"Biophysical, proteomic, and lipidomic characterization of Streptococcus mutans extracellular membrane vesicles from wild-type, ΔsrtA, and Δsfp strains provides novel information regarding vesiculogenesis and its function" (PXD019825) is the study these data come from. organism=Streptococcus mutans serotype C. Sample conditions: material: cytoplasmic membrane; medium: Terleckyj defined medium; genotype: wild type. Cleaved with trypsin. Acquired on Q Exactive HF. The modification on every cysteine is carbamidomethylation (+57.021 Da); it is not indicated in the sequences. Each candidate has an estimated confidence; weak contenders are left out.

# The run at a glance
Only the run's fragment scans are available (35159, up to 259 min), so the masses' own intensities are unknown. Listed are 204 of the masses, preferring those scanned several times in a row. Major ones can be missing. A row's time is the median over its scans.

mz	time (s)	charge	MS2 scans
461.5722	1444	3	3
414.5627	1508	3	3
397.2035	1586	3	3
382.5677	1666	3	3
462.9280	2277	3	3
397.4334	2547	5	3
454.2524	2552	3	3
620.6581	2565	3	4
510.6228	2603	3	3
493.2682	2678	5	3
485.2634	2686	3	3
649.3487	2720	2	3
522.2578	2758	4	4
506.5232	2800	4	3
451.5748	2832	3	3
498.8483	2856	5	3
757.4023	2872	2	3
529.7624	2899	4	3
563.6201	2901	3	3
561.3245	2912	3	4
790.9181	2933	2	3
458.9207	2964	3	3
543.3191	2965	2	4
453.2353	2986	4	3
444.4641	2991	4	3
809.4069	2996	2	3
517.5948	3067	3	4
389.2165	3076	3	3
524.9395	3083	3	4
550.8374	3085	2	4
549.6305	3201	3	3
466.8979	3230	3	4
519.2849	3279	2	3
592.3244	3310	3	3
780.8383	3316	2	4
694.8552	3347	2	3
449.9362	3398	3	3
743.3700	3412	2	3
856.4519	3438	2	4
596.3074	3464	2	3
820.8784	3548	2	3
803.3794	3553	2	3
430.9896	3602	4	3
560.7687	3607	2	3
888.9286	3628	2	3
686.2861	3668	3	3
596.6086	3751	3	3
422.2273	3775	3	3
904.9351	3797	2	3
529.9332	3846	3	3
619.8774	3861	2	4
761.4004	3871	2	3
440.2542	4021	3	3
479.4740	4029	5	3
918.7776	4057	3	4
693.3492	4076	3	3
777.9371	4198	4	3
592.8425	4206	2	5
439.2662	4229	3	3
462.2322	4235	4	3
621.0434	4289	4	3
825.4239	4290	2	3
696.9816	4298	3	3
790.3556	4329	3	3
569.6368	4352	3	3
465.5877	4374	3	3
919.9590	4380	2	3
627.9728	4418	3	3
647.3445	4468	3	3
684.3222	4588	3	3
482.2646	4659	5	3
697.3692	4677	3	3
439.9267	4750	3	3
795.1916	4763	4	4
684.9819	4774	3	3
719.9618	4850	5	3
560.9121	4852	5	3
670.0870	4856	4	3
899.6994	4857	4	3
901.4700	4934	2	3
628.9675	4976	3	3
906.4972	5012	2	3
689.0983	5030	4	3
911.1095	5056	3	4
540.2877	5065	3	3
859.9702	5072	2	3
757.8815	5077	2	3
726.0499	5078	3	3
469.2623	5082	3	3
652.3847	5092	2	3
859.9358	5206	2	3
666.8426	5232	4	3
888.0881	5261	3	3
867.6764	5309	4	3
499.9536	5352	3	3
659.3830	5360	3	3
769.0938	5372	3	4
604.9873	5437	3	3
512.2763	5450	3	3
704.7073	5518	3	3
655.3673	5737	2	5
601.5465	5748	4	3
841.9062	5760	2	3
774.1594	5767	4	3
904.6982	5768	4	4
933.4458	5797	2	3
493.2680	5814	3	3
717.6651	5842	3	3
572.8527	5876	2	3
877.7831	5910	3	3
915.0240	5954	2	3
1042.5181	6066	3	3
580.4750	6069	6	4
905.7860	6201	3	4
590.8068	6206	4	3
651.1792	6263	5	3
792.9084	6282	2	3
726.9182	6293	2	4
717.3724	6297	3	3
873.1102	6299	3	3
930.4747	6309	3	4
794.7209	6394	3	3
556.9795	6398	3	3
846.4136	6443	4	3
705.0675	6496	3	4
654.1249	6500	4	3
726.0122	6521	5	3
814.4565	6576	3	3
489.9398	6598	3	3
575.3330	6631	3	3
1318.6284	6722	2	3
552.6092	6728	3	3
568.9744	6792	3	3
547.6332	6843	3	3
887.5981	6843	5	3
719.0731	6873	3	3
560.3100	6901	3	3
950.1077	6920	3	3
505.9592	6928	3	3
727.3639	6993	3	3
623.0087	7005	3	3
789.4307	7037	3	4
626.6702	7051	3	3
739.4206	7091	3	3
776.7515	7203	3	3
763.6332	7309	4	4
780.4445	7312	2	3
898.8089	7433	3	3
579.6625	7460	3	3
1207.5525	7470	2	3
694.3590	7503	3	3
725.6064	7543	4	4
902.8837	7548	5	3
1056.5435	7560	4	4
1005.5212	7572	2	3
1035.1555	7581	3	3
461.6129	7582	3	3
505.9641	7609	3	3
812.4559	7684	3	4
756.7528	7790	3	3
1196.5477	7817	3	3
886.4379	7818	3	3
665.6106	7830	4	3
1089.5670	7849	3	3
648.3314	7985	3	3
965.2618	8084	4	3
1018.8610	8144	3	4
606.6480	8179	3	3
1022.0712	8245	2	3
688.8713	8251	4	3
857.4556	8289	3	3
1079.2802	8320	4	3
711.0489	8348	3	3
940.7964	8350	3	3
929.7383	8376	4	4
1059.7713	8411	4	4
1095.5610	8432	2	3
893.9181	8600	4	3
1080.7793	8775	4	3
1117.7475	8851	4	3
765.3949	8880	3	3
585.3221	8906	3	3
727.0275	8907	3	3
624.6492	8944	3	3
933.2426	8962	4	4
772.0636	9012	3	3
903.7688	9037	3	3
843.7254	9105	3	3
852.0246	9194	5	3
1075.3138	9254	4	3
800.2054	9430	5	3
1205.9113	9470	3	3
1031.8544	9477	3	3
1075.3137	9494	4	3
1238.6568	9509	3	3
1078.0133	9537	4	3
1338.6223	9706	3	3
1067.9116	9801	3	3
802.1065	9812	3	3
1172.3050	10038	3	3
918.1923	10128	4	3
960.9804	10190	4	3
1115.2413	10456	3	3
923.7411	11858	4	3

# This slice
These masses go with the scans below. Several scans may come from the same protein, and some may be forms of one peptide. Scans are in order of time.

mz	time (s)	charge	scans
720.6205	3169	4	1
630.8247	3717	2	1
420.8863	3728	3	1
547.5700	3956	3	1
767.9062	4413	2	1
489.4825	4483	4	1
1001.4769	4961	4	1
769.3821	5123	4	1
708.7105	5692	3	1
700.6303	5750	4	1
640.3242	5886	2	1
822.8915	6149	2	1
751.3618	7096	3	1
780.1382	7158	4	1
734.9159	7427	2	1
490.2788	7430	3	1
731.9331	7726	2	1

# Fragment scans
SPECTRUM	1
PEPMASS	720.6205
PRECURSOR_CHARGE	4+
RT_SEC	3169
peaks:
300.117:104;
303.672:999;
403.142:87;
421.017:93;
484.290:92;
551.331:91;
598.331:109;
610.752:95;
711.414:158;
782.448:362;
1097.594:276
Fragment matches: -
ID: SEISELRRTMQNLEIELQSQLSM[Oxidation]K, 0.25 / SEISELRRTM[Oxidation]QNLEIELQSQLSMK, 0.25 / GVPDSINKQNAPVSSSAEDTVALNHLSK picked at isotope +1, 0.15

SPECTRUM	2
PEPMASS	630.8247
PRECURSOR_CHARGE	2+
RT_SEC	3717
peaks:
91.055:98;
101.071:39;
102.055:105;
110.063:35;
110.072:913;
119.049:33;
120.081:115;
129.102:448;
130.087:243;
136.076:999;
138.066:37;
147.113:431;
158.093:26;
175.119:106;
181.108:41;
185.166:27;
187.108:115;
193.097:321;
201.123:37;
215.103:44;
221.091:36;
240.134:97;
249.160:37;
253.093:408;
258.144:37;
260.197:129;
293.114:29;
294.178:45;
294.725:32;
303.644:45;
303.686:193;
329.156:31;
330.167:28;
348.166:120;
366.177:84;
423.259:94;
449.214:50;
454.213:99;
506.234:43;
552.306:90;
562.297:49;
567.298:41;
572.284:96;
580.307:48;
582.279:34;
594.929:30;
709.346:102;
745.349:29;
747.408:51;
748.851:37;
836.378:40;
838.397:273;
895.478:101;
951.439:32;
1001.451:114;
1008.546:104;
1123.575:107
Fragment matches: 147.113 is y1 +K | 260.197 is y2 +L | 423.259 is y3 +Y | 552.306 is y4 +E | 895.478 is y7 +TLE | 1008.546 is y8 +L | 1123.575 is y9 +D | 562.297 is y9 2+ | 253.093 is b2 +HD | 366.177 is b3 +L | 580.307 is b5 +TL | 709.346 is b6 +E | 838.397 is b7 +E | 1001.451 is b8 +Y | 129.102 is y1-H2O | 130.087 is y1-NH3 | 348.166 is b3-H2O | 449.214 is b4-H2O | 293.114 is internal EY | 330.167 is internal DLT | 102.055 is Imm-E | 110.072 is Imm-H | 136.076 is Imm-Y
ID: HDLTLEEYLK, 0.99

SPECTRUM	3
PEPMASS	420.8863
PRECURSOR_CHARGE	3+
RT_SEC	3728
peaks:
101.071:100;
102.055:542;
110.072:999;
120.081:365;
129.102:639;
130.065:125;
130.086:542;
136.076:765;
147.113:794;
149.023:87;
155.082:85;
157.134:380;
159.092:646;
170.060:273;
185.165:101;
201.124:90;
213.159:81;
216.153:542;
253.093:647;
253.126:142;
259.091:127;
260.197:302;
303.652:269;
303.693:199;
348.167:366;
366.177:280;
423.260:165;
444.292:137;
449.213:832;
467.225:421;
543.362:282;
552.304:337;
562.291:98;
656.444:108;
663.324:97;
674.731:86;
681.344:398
The same neutral mass as scan 2, in a different charge state and at about the same time. The peaks in common include scan 2's b2, b3, y1, y2, y3 and y4.
Fragment matches: 147.113 is y1 +K | 260.197 is y2 +L | 423.260 is y3 +Y | 552.304 is y4 +E | 681.344 is y5 +E | 253.093 is b2 +HD | 366.177 is b3 +L | 467.225 is b4 +T | 129.102 is y1-H2O | 130.086 is y1-NH3 | 348.167 is b3-H2O | 449.213 is b4-H2O | 259.091 is internal EE | 102.055 is Imm-E | 110.072 is Imm-H | 136.076 is Imm-Y
ID: HDLTLEEYLK, 0.99

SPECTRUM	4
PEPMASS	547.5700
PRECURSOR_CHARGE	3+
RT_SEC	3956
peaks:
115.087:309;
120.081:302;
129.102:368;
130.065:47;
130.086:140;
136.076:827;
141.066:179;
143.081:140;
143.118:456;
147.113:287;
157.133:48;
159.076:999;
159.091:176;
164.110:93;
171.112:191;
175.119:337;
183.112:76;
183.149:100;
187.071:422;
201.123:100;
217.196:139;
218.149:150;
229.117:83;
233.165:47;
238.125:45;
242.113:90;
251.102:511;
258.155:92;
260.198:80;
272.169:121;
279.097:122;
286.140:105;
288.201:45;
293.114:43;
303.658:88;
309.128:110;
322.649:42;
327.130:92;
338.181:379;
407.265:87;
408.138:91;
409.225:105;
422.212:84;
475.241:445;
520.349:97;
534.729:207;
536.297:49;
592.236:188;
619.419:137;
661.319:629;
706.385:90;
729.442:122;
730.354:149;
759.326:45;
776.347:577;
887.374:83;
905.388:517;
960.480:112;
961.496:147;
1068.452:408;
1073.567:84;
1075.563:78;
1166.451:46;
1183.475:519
Fragment matches: 175.119 is y1 +R | 338.181 is y2 +Y | 475.241 is y3 +H | 238.125 is y3 2+ | 661.319 is y4 +W | 776.347 is y5 +D | 905.388 is y6 +E | 1068.452 is y7 +Y | 534.729 is y7 2+ | 1183.475 is y8 +D | 187.071 is b2 +DA | 1166.451 is b10 | 322.649 is y4-NH3 2+ | 759.326 is y5-NH3 | 887.374 is y6-H2O | 327.130 is b4-H2O | 159.076 is a2 | 143.118 is internal GI-CO | 171.112 is internal GI | 201.123 is internal ID-CO | 229.117 is internal ID | 251.102 is internal DY-CO | 279.097 is internal DY | 286.140 is internal GID | 293.114 is internal YE | 408.138 is internal DYE | 136.076 is Imm-Y | 159.091 is Imm-W
ID: DATGIDYEDWHYR, 0.99

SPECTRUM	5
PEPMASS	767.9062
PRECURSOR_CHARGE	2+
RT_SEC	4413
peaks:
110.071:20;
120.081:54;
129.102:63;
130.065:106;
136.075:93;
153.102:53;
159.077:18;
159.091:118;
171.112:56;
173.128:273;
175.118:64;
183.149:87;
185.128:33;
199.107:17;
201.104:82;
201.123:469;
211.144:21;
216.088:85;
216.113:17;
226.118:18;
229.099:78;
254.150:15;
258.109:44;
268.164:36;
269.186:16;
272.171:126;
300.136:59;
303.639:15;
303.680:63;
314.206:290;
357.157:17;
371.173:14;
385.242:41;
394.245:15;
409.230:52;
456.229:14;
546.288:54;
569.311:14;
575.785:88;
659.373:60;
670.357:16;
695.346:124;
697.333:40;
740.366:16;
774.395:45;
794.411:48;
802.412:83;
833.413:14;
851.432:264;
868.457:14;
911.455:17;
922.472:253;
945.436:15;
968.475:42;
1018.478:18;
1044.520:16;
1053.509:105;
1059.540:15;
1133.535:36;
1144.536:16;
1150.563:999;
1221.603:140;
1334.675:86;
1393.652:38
Fragment matches: 175.118 is y1 +R | 695.346 is y6 | 794.411 is y7 +V | 851.432 is y8 +G | 922.472 is y9 +A | 1053.509 is y10 +M | 1150.563 is y11 +P | 575.785 is y11 2+ | 1221.603 is y12 +A | 1334.675 is y13 +L | 201.123 is b2 +TV | 314.206 is b3 +L | 385.242 is b4 +A | 1133.535 is y11-NH3 | 173.128 is a2 | 159.077 is internal SA | 185.128 is internal LA | 201.104 is internal PM-CO | 229.099 is internal PM | 300.136 is internal APM | 357.157 is internal PMAG | 371.173 is internal APMA | 456.229 is internal PMAGV | 120.081 is Imm-F
ID: TVLAPMAGVTNSAFR, 0.99

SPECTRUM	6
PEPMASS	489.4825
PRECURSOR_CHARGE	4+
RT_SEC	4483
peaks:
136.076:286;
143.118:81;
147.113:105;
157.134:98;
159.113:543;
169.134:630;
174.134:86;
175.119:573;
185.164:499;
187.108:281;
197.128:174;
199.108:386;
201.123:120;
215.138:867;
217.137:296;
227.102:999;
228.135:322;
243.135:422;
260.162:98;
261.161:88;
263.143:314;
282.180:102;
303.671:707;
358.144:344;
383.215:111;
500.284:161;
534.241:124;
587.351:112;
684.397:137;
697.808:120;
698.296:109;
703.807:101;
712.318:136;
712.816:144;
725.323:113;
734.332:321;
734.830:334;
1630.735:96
Fragment matches: -
ID: no reliable match

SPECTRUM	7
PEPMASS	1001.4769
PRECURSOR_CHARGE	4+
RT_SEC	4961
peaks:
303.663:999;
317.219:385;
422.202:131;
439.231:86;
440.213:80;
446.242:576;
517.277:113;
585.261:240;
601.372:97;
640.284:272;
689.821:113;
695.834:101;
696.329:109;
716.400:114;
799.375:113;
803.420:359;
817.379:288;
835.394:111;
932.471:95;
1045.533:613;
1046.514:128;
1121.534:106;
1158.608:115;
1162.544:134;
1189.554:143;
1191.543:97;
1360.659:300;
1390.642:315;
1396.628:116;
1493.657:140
Fragment matches: 317.219 is y3 +VAK | 601.372 is y6 +ANV | 716.400 is y7 +D | 803.420 is y8 +S | 1045.533 is y10 +NQ | 1158.608 is y11 +L | 1360.659 is y13 +DS | 835.394 is b7 | 439.231 is b4-H2O | 440.213 is b4-NH3 | 817.379 is b7-H2O | 1046.514 is b20-H2O 2+
ID: QVQTYSQPPGSSEHQTGLAIDMSTVDSLNQSDANVVAK, 0.60

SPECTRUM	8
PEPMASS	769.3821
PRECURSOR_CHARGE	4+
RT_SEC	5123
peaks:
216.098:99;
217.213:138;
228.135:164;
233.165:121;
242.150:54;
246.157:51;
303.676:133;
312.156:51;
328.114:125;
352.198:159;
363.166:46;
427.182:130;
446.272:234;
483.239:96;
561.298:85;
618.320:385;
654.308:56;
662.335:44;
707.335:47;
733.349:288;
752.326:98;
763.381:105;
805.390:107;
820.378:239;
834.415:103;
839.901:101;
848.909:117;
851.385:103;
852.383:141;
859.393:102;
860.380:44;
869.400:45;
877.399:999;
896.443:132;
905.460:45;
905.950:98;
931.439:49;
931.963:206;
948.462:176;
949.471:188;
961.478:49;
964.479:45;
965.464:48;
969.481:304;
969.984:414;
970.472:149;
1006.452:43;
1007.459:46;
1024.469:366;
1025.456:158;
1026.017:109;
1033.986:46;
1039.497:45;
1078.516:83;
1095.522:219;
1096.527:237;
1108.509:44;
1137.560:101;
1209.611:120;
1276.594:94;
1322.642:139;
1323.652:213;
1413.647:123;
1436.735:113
Fragment matches: 246.157 is y2 +AR | 446.272 is y4 +SL | 561.298 is y5 +D | 618.320 is y6 +G | 733.349 is y7 +D | 820.378 is y8 +S | 877.399 is y9 +G | 1024.469 is y10 +F | 1137.560 is y11 +L | 964.479 is y18 2+ | 662.335 is y19 3+ +G | 352.198 is b3 +TLH | 483.239 is b4 +M | 961.478 is b8 | 1276.594 is b11 +EGE | 1413.647 is b12 +H | 707.335 is b12 2+ | 805.390 is b14 2+ +PV | 848.909 is b15 2+ +S | 905.460 is b16 2+ +I | 969.481 is b17 2+ +Q | 1026.017 is b18 2+ +L | 859.393 is y9-H2O | 860.380 is y9-NH3 | 1006.452 is y10-H2O | 1007.459 is y10-NH3 | 839.901 is b15-H2O 2+ | 896.443 is b16-H2O 2+ | 242.150 is internal IQ | 969.984 is b17 2+ isotope
ID: TLHMLHIDEGEHPVSIQLFGSDGDSLAR, 0.99
Probably mixed in: QVTNPDDVINLFNATEEEKK/3 at m/z 768.72, with 228.135 is b2 | 763.381 is y6 | 834.415 is y7 | 869.400 is b8 | 948.462 is y8 | 1096.527 is b10 | 1209.611 is b11

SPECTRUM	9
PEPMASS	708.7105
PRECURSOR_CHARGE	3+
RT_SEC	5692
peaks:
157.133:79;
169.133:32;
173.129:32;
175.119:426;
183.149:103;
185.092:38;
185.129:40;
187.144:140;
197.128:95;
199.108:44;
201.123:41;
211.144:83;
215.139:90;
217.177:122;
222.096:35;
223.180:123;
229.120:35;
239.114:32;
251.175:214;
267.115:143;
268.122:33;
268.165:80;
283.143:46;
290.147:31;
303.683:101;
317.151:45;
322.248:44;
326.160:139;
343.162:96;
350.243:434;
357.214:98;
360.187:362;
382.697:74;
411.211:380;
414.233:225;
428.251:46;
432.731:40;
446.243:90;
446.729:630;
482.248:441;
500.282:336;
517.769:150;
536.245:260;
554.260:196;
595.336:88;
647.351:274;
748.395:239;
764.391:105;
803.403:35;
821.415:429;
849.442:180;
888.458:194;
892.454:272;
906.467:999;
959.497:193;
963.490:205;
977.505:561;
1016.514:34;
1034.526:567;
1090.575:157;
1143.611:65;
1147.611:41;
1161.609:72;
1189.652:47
Fragment matches: 175.119 is y1 +R | 290.147 is y2 +D | 500.282 is y4 +PI | 647.351 is y5 +F | 748.395 is y6 +T | 849.442 is y7 +T | 906.467 is y8 +G | 977.505 is y9 +A | 239.114 is b2 +HT | 554.260 is b5 +DLS | 326.160 is b6 2+ +P | 764.391 is b7 +L | 382.697 is b7 2+ | 821.415 is b8 +G | 411.211 is b8 2+ | 892.454 is b9 +A | 446.729 is b9 2+ | 963.490 is b10 +A | 482.248 is b10 2+ | 1034.526 is b11 +A | 517.769 is b11 2+ | 1147.611 is b12 +L | 888.458 is y8-H2O | 959.497 is y9-H2O | 1143.611 is y11-H2O | 536.245 is b5-H2O | 317.151 is b6-H2O 2+ | 803.403 is b8-H2O | 1016.514 is b11-H2O | 157.133 is internal AL-CO | 173.129 is internal LS-CO | 183.149 is internal PL-CO | 185.092 is internal SP | 185.129 is internal AL | 201.123 is internal LS | 211.144 is internal PL | 229.120 is internal DL | 268.165 is internal PLG
ID: HTDLSPLGAAALAGTTFPIDR, 0.99

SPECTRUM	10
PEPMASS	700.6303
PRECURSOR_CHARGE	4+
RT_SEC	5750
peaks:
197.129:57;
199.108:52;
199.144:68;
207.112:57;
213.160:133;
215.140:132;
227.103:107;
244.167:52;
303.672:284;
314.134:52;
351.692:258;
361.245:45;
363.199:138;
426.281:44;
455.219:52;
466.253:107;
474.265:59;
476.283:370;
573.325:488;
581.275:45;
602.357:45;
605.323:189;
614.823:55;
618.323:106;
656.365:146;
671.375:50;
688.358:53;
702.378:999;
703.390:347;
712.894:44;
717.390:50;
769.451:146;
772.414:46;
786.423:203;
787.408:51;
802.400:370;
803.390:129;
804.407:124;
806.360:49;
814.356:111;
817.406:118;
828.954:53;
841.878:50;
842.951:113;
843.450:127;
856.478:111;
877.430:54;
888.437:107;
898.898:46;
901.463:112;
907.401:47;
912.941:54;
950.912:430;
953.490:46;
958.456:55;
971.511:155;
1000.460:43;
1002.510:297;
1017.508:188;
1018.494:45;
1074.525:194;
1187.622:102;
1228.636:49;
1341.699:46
Fragment matches: 361.245 is y3 +TLK | 573.325 is y5 +PD | 688.358 is y6 +D | 802.400 is y7 +N | 901.463 is y8 +V | 1002.510 is y9 +T | 1187.622 is y21 2+ | 426.281 is b4 | 656.365 is b6 +TE | 769.451 is b7 +L | 856.478 is b8 +S | 971.511 is b9 +D | 1228.636 is b11 +KE | 614.823 is b11 2+ | 671.375 is b12 2+ +I | 786.423 is b14 2+ +TE | 842.951 is b15 2+ +L | 953.490 is b9-H2O | 712.894 is b13-H2O 2+ | 314.134 is internal PDT | 843.450 is b15 2+ isotope
ID: RLGVTELSDKEITELITVNDPDTLK, 0.99

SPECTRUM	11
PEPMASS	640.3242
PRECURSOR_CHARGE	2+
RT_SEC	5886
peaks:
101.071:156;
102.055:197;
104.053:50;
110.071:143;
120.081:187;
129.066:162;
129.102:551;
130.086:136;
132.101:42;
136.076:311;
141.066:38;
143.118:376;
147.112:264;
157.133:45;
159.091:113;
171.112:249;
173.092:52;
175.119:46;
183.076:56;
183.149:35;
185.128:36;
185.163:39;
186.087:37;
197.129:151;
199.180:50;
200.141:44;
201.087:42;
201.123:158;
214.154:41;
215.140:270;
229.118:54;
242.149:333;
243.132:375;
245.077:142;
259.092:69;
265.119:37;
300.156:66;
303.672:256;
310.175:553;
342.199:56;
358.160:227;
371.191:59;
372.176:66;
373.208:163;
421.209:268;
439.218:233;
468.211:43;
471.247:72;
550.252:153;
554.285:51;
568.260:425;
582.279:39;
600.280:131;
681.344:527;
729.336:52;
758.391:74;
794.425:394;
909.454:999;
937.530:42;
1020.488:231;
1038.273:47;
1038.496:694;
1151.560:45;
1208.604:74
Fragment matches: 147.112 is y1 +K | 310.175 is y2 +Y | 439.218 is y3 +E | 568.260 is y4 +E | 681.344 is y5 +L | 794.425 is y6 +L | 909.454 is y7 +D | 1038.496 is y8 +E | 1208.604 is y10 +GL | 129.066 is b2 +AG | 242.149 is b3 +L | 371.191 is b4 +E | 129.102 is y1-H2O | 130.086 is y1-NH3 | 421.209 is y3-H2O | 550.252 is y4-H2O | 1020.488 is y8-H2O | 468.211 is b5-H2O | 101.071 is a2 | 214.154 is a3 | 143.118 is internal GL-CO | 171.112 is internal GL | 201.123 is internal DL-CO | 215.140 is internal LE-CO | 229.118 is internal DL | 243.132 is internal LE | 245.077 is internal ED | 259.092 is internal EE | 300.156 is internal GLE | 342.199 is internal DLL | 358.160 is internal LED | 372.176 is internal LEE | 471.247 is internal LEDL | 102.055 is Imm-E | 136.076 is Imm-Y
ID: AGLEDLLEEYK, 0.99

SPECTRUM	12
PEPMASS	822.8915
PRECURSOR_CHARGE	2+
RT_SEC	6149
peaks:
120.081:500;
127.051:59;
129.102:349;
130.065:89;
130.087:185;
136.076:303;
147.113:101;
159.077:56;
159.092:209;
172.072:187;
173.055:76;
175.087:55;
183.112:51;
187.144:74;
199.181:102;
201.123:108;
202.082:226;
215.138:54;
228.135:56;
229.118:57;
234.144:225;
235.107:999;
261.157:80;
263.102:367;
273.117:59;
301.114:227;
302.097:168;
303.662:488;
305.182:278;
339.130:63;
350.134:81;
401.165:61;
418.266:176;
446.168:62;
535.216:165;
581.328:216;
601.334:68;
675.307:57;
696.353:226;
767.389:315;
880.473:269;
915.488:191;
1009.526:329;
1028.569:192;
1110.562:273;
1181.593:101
Fragment matches: 147.113 is y1 +K | 234.144 is y2 +S | 305.182 is y3 +A | 418.266 is y4 +L | 581.328 is y5 +Y | 696.353 is y6 +D | 767.389 is y7 +A | 880.473 is y8 +L | 1009.526 is y9 +E | 1110.562 is y10 +T | 1181.593 is y11 +A | 263.102 is b2 +DF | 350.134 is b3 +S | 535.216 is b5 +NA | 129.102 is y1-H2O | 130.087 is y1-NH3 | 446.168 is b4-H2O | 235.107 is a2 | 159.077 is internal AS | 202.082 is internal SN | 273.117 is internal SNA | 120.081 is Imm-F | 136.076 is Imm-Y
ID: DFSNATELADYLASK, 0.99

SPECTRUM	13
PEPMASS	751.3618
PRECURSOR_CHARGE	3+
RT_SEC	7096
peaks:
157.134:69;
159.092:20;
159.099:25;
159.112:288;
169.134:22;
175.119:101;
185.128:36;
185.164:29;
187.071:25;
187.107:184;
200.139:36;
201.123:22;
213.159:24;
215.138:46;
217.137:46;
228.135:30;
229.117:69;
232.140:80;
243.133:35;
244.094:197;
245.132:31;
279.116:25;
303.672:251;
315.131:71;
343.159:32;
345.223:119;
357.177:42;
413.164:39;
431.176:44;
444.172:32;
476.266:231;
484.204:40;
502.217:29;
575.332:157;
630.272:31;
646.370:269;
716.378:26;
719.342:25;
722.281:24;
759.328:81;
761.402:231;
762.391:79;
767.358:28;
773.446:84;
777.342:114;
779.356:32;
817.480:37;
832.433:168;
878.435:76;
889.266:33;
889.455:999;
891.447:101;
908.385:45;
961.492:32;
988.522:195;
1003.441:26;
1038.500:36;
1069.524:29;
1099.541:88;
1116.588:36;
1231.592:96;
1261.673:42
Fragment matches: 175.119 is y1 +R | 232.140 is y2 +G | 345.223 is y3 +I | 476.266 is y4 +M | 575.332 is y5 +V | 646.370 is y6 +A | 761.402 is y7 +D | 832.433 is y8 +A | 889.455 is y9 +G | 988.522 is y10 +V | 1116.588 is y11 +Q | 187.107 is b2 +SV | 431.176 is b4 +ED | 502.217 is b5 +A | 630.272 is b6 +Q | 777.342 is b7 +F | 908.385 is b8 +M | 413.164 is b4-H2O | 484.204 is b5-H2O | 759.328 is b7-H2O | 159.112 is a2 | 187.071 is internal DA | 200.139 is internal QV-CO | 201.123 is internal VE-CO | 217.137 is internal MI-CO | 228.135 is internal QV | 229.117 is internal VE | 244.094 is internal DQ | 245.132 is internal MI | 279.116 is internal FM | 315.131 is internal DAQ | 343.159 is internal DQV | 357.177 is internal IDQ | 444.172 is internal EDAQ
ID: SVEDAQFMIDQVGADAVMIGR, 0.99

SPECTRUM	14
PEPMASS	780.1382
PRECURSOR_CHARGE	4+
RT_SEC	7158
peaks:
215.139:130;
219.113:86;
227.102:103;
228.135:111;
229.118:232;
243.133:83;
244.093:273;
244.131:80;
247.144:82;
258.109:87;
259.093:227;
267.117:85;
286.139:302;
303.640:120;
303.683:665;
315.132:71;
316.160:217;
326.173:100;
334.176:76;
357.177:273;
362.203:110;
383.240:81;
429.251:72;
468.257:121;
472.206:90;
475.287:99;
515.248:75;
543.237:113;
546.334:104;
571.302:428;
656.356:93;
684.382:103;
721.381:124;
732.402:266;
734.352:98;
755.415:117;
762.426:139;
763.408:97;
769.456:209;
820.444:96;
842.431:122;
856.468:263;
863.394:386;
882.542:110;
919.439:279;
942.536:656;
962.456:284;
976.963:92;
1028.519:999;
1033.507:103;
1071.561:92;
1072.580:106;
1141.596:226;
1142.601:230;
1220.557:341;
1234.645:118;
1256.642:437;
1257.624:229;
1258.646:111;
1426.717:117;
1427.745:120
Fragment matches: 383.240 is y3 +HVK | 571.302 is y5 +GM | 684.382 is y6 +I | 755.415 is y7 +A | 856.468 is y8 +T | 1028.519 is y10 +GD | 1141.596 is y11 +I | 1256.642 is y12 +D | 1426.717 is y14 +GL | 842.431 is y17 2+ +ADA | 734.352 is b6 | 863.394 is b7 +E | 962.456 is b8 +V | 1220.557 is b10 +EE | 267.117 is a2 | 244.093 is internal DAG | 258.109 is internal ADA | 286.139 is internal VAD | 315.132 is internal ADAG | 326.173 is internal PVE | 357.177 is internal VADA | 1142.601 is y11 isotope
ID: YMKDPVEVEEIVADAGLDIGDTAIGMHVK picked at isotope +2, 0.99

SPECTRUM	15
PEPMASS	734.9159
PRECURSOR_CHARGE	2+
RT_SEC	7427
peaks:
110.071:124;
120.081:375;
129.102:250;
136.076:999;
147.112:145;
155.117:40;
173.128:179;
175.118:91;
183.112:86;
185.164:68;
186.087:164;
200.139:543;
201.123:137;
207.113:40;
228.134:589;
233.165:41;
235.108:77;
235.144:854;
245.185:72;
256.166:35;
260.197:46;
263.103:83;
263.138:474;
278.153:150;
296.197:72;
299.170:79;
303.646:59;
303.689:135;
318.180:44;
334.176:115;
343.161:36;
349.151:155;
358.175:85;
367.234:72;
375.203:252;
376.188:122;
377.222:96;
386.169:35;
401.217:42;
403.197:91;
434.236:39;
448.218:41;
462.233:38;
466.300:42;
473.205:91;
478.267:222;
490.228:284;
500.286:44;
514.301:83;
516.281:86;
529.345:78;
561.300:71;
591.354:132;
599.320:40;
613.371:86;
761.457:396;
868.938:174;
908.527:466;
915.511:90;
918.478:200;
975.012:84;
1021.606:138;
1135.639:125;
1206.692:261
Fragment matches: 147.112 is y1 +K | 278.153 is y2 +M | 377.222 is y3 +V | 478.267 is y4 +T | 591.354 is y5 +L | 761.457 is y7 +GL | 908.527 is y8 +F | 1021.606 is y9 +L | 1135.639 is y10 +N | 1206.692 is y11 +A | 263.138 is b2 +VY | 334.176 is b3 +A | 448.218 is b4 +N | 561.300 is b5 +L | 129.102 is y1-H2O | 235.144 is a2 | 173.128 is internal TV-CO | 183.112 is internal TV-H2O | 186.087 is internal AN | 200.139 is internal NL-CO | 201.123 is internal TV | 207.113 is internal YA-CO | 228.134 is internal NL | 235.108 is internal YA | 299.170 is internal ANL | 318.180 is internal LFG | 349.151 is internal YAN | 375.203 is internal NLF | 462.233 is internal YANL | 120.081 is Imm-F | 136.076 is Imm-Y
ID: VYANLFGLLTVMK, 0.99

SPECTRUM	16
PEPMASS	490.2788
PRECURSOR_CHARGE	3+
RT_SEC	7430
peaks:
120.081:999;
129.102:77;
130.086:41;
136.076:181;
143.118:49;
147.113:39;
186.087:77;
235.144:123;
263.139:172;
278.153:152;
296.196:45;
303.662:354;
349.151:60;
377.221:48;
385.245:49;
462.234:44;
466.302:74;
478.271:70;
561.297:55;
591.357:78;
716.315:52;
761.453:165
The same neutral mass as scan 15, at another charge and at about the same time. Recurring here: scan 15's b2, b5, y1, y2, y3, y4, y5 and y7.
Fragment matches: 147.113 is y1 +K | 278.153 is y2 +M | 377.221 is y3 +V | 478.271 is y4 +T | 591.357 is y5 +L | 761.453 is y7 +GL | 263.139 is b2 +VY | 561.297 is b5 +ANL | 129.102 is y1-H2O | 130.086 is y1-NH3 | 235.144 is a2 | 186.087 is internal AN | 349.151 is internal YAN | 385.245 is internal GLLT | 462.234 is internal YANL | 120.081 is Imm-F | 136.076 is Imm-Y
ID: VYANLFGLLTVMK, 0.99

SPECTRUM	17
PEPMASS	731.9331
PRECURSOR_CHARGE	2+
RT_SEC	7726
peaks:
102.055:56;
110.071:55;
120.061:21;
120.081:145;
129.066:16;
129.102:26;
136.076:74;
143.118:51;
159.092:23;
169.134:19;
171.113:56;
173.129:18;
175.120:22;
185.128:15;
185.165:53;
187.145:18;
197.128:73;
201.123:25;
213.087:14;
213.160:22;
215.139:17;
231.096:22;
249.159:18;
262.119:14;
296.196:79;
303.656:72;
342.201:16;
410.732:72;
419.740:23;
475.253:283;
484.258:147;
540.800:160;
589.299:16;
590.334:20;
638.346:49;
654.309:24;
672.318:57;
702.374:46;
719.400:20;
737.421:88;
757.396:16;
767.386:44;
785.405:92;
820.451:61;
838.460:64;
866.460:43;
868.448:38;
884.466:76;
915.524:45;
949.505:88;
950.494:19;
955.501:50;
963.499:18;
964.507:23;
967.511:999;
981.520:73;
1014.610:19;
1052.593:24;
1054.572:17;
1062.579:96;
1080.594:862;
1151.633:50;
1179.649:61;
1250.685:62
Fragment matches: 175.120 is y1 +R | 590.334 is y5 | 171.113 is b2 +IG | 143.118 is a2 | 110.071 is Imm-H
ID: IGPVAGKLHTARSR, 0.45

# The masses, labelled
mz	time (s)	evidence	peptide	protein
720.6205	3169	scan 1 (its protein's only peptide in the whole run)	SEISELRRTMQNLEIELQSQLSM[Oxidation]K (only a guess)	KRT14 of Homo sapiens (or a close relative), a contaminant, if the peptide is right (rests on one peptide)
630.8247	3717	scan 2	HDLTLEEYLK	D-alanyl-D-alanine carboxypeptidase family protein (A0A0A8K896)
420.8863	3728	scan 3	HDLTLEEYLK	D-alanyl-D-alanine carboxypeptidase family protein (A0A0A8K896)
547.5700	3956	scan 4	DATGIDYEDWHYR	D-alanyl-D-alanine carboxypeptidase family protein (A0A0A8K896)
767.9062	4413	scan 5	TVLAPMAGVTNSAFR	tRNA-dihydrouridine synthase (Q8DW83)
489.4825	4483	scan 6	unknown	-
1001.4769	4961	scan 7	QVQTYSQPPGSSEHQTGLAIDMSTVDSLNQSDANVVAK (uncertain)	D-alanyl-D-alanine carboxypeptidase family protein (A0A0A8K896), if the peptide is right
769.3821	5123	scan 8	TLHMLHIDEGEHPVSIQLFGSDGDSLAR	tRNA-dihydrouridine synthase (Q8DW83)
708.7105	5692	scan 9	HTDLSPLGAAALAGTTFPIDR	argH
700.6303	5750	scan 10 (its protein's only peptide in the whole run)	RLGVTELSDKEITELITVNDPDTLK	CitMHS family transporter (A0AAX1K4B4) (rests on one peptide)
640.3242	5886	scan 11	AGLEDLLEEYK	argH
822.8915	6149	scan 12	DFSNATELADYLASK	argH
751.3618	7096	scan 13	SVEDAQFMIDQVGADAVMIGR	tRNA-dihydrouridine synthase (Q8DW83)
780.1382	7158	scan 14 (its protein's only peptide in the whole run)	YMKDPVEVEEIVADAGLDIGDTAIGMHVK picked at isotope +2	SMU_87 (rests on one peptide)
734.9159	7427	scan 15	VYANLFGLLTVMK	argH
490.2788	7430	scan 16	VYANLFGLLTVMK	argH
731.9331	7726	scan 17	IGPVAGKLHTARSR (only a guess)	argH, if the peptide is right

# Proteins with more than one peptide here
- Scans 2, 3 and 4: 2 peptides of D-alanyl-D-alanine carboxypeptidase family protein (IGS65_008015, A0A0A8K896). These scans cover residues 210-222 and 235-244 of its 249 residues. Scan 7 may belong here too.
- Scans 5, 8 and 13: 3 peptides of tRNA-dihydrouridine synthase (SMU_187c, Q8DW83). These scans cover residues 19-33, 61-88 and 213-233 of its 325 residues.
- Scans 9, 11, 12, 15 and 16: 4 peptides of Argininosuccinate lyase (argH, Q8DVX5). These scans cover residues 65-75, 193-213, 303-315 and 367-381 of its 460 residues. Scan 17 may belong here too.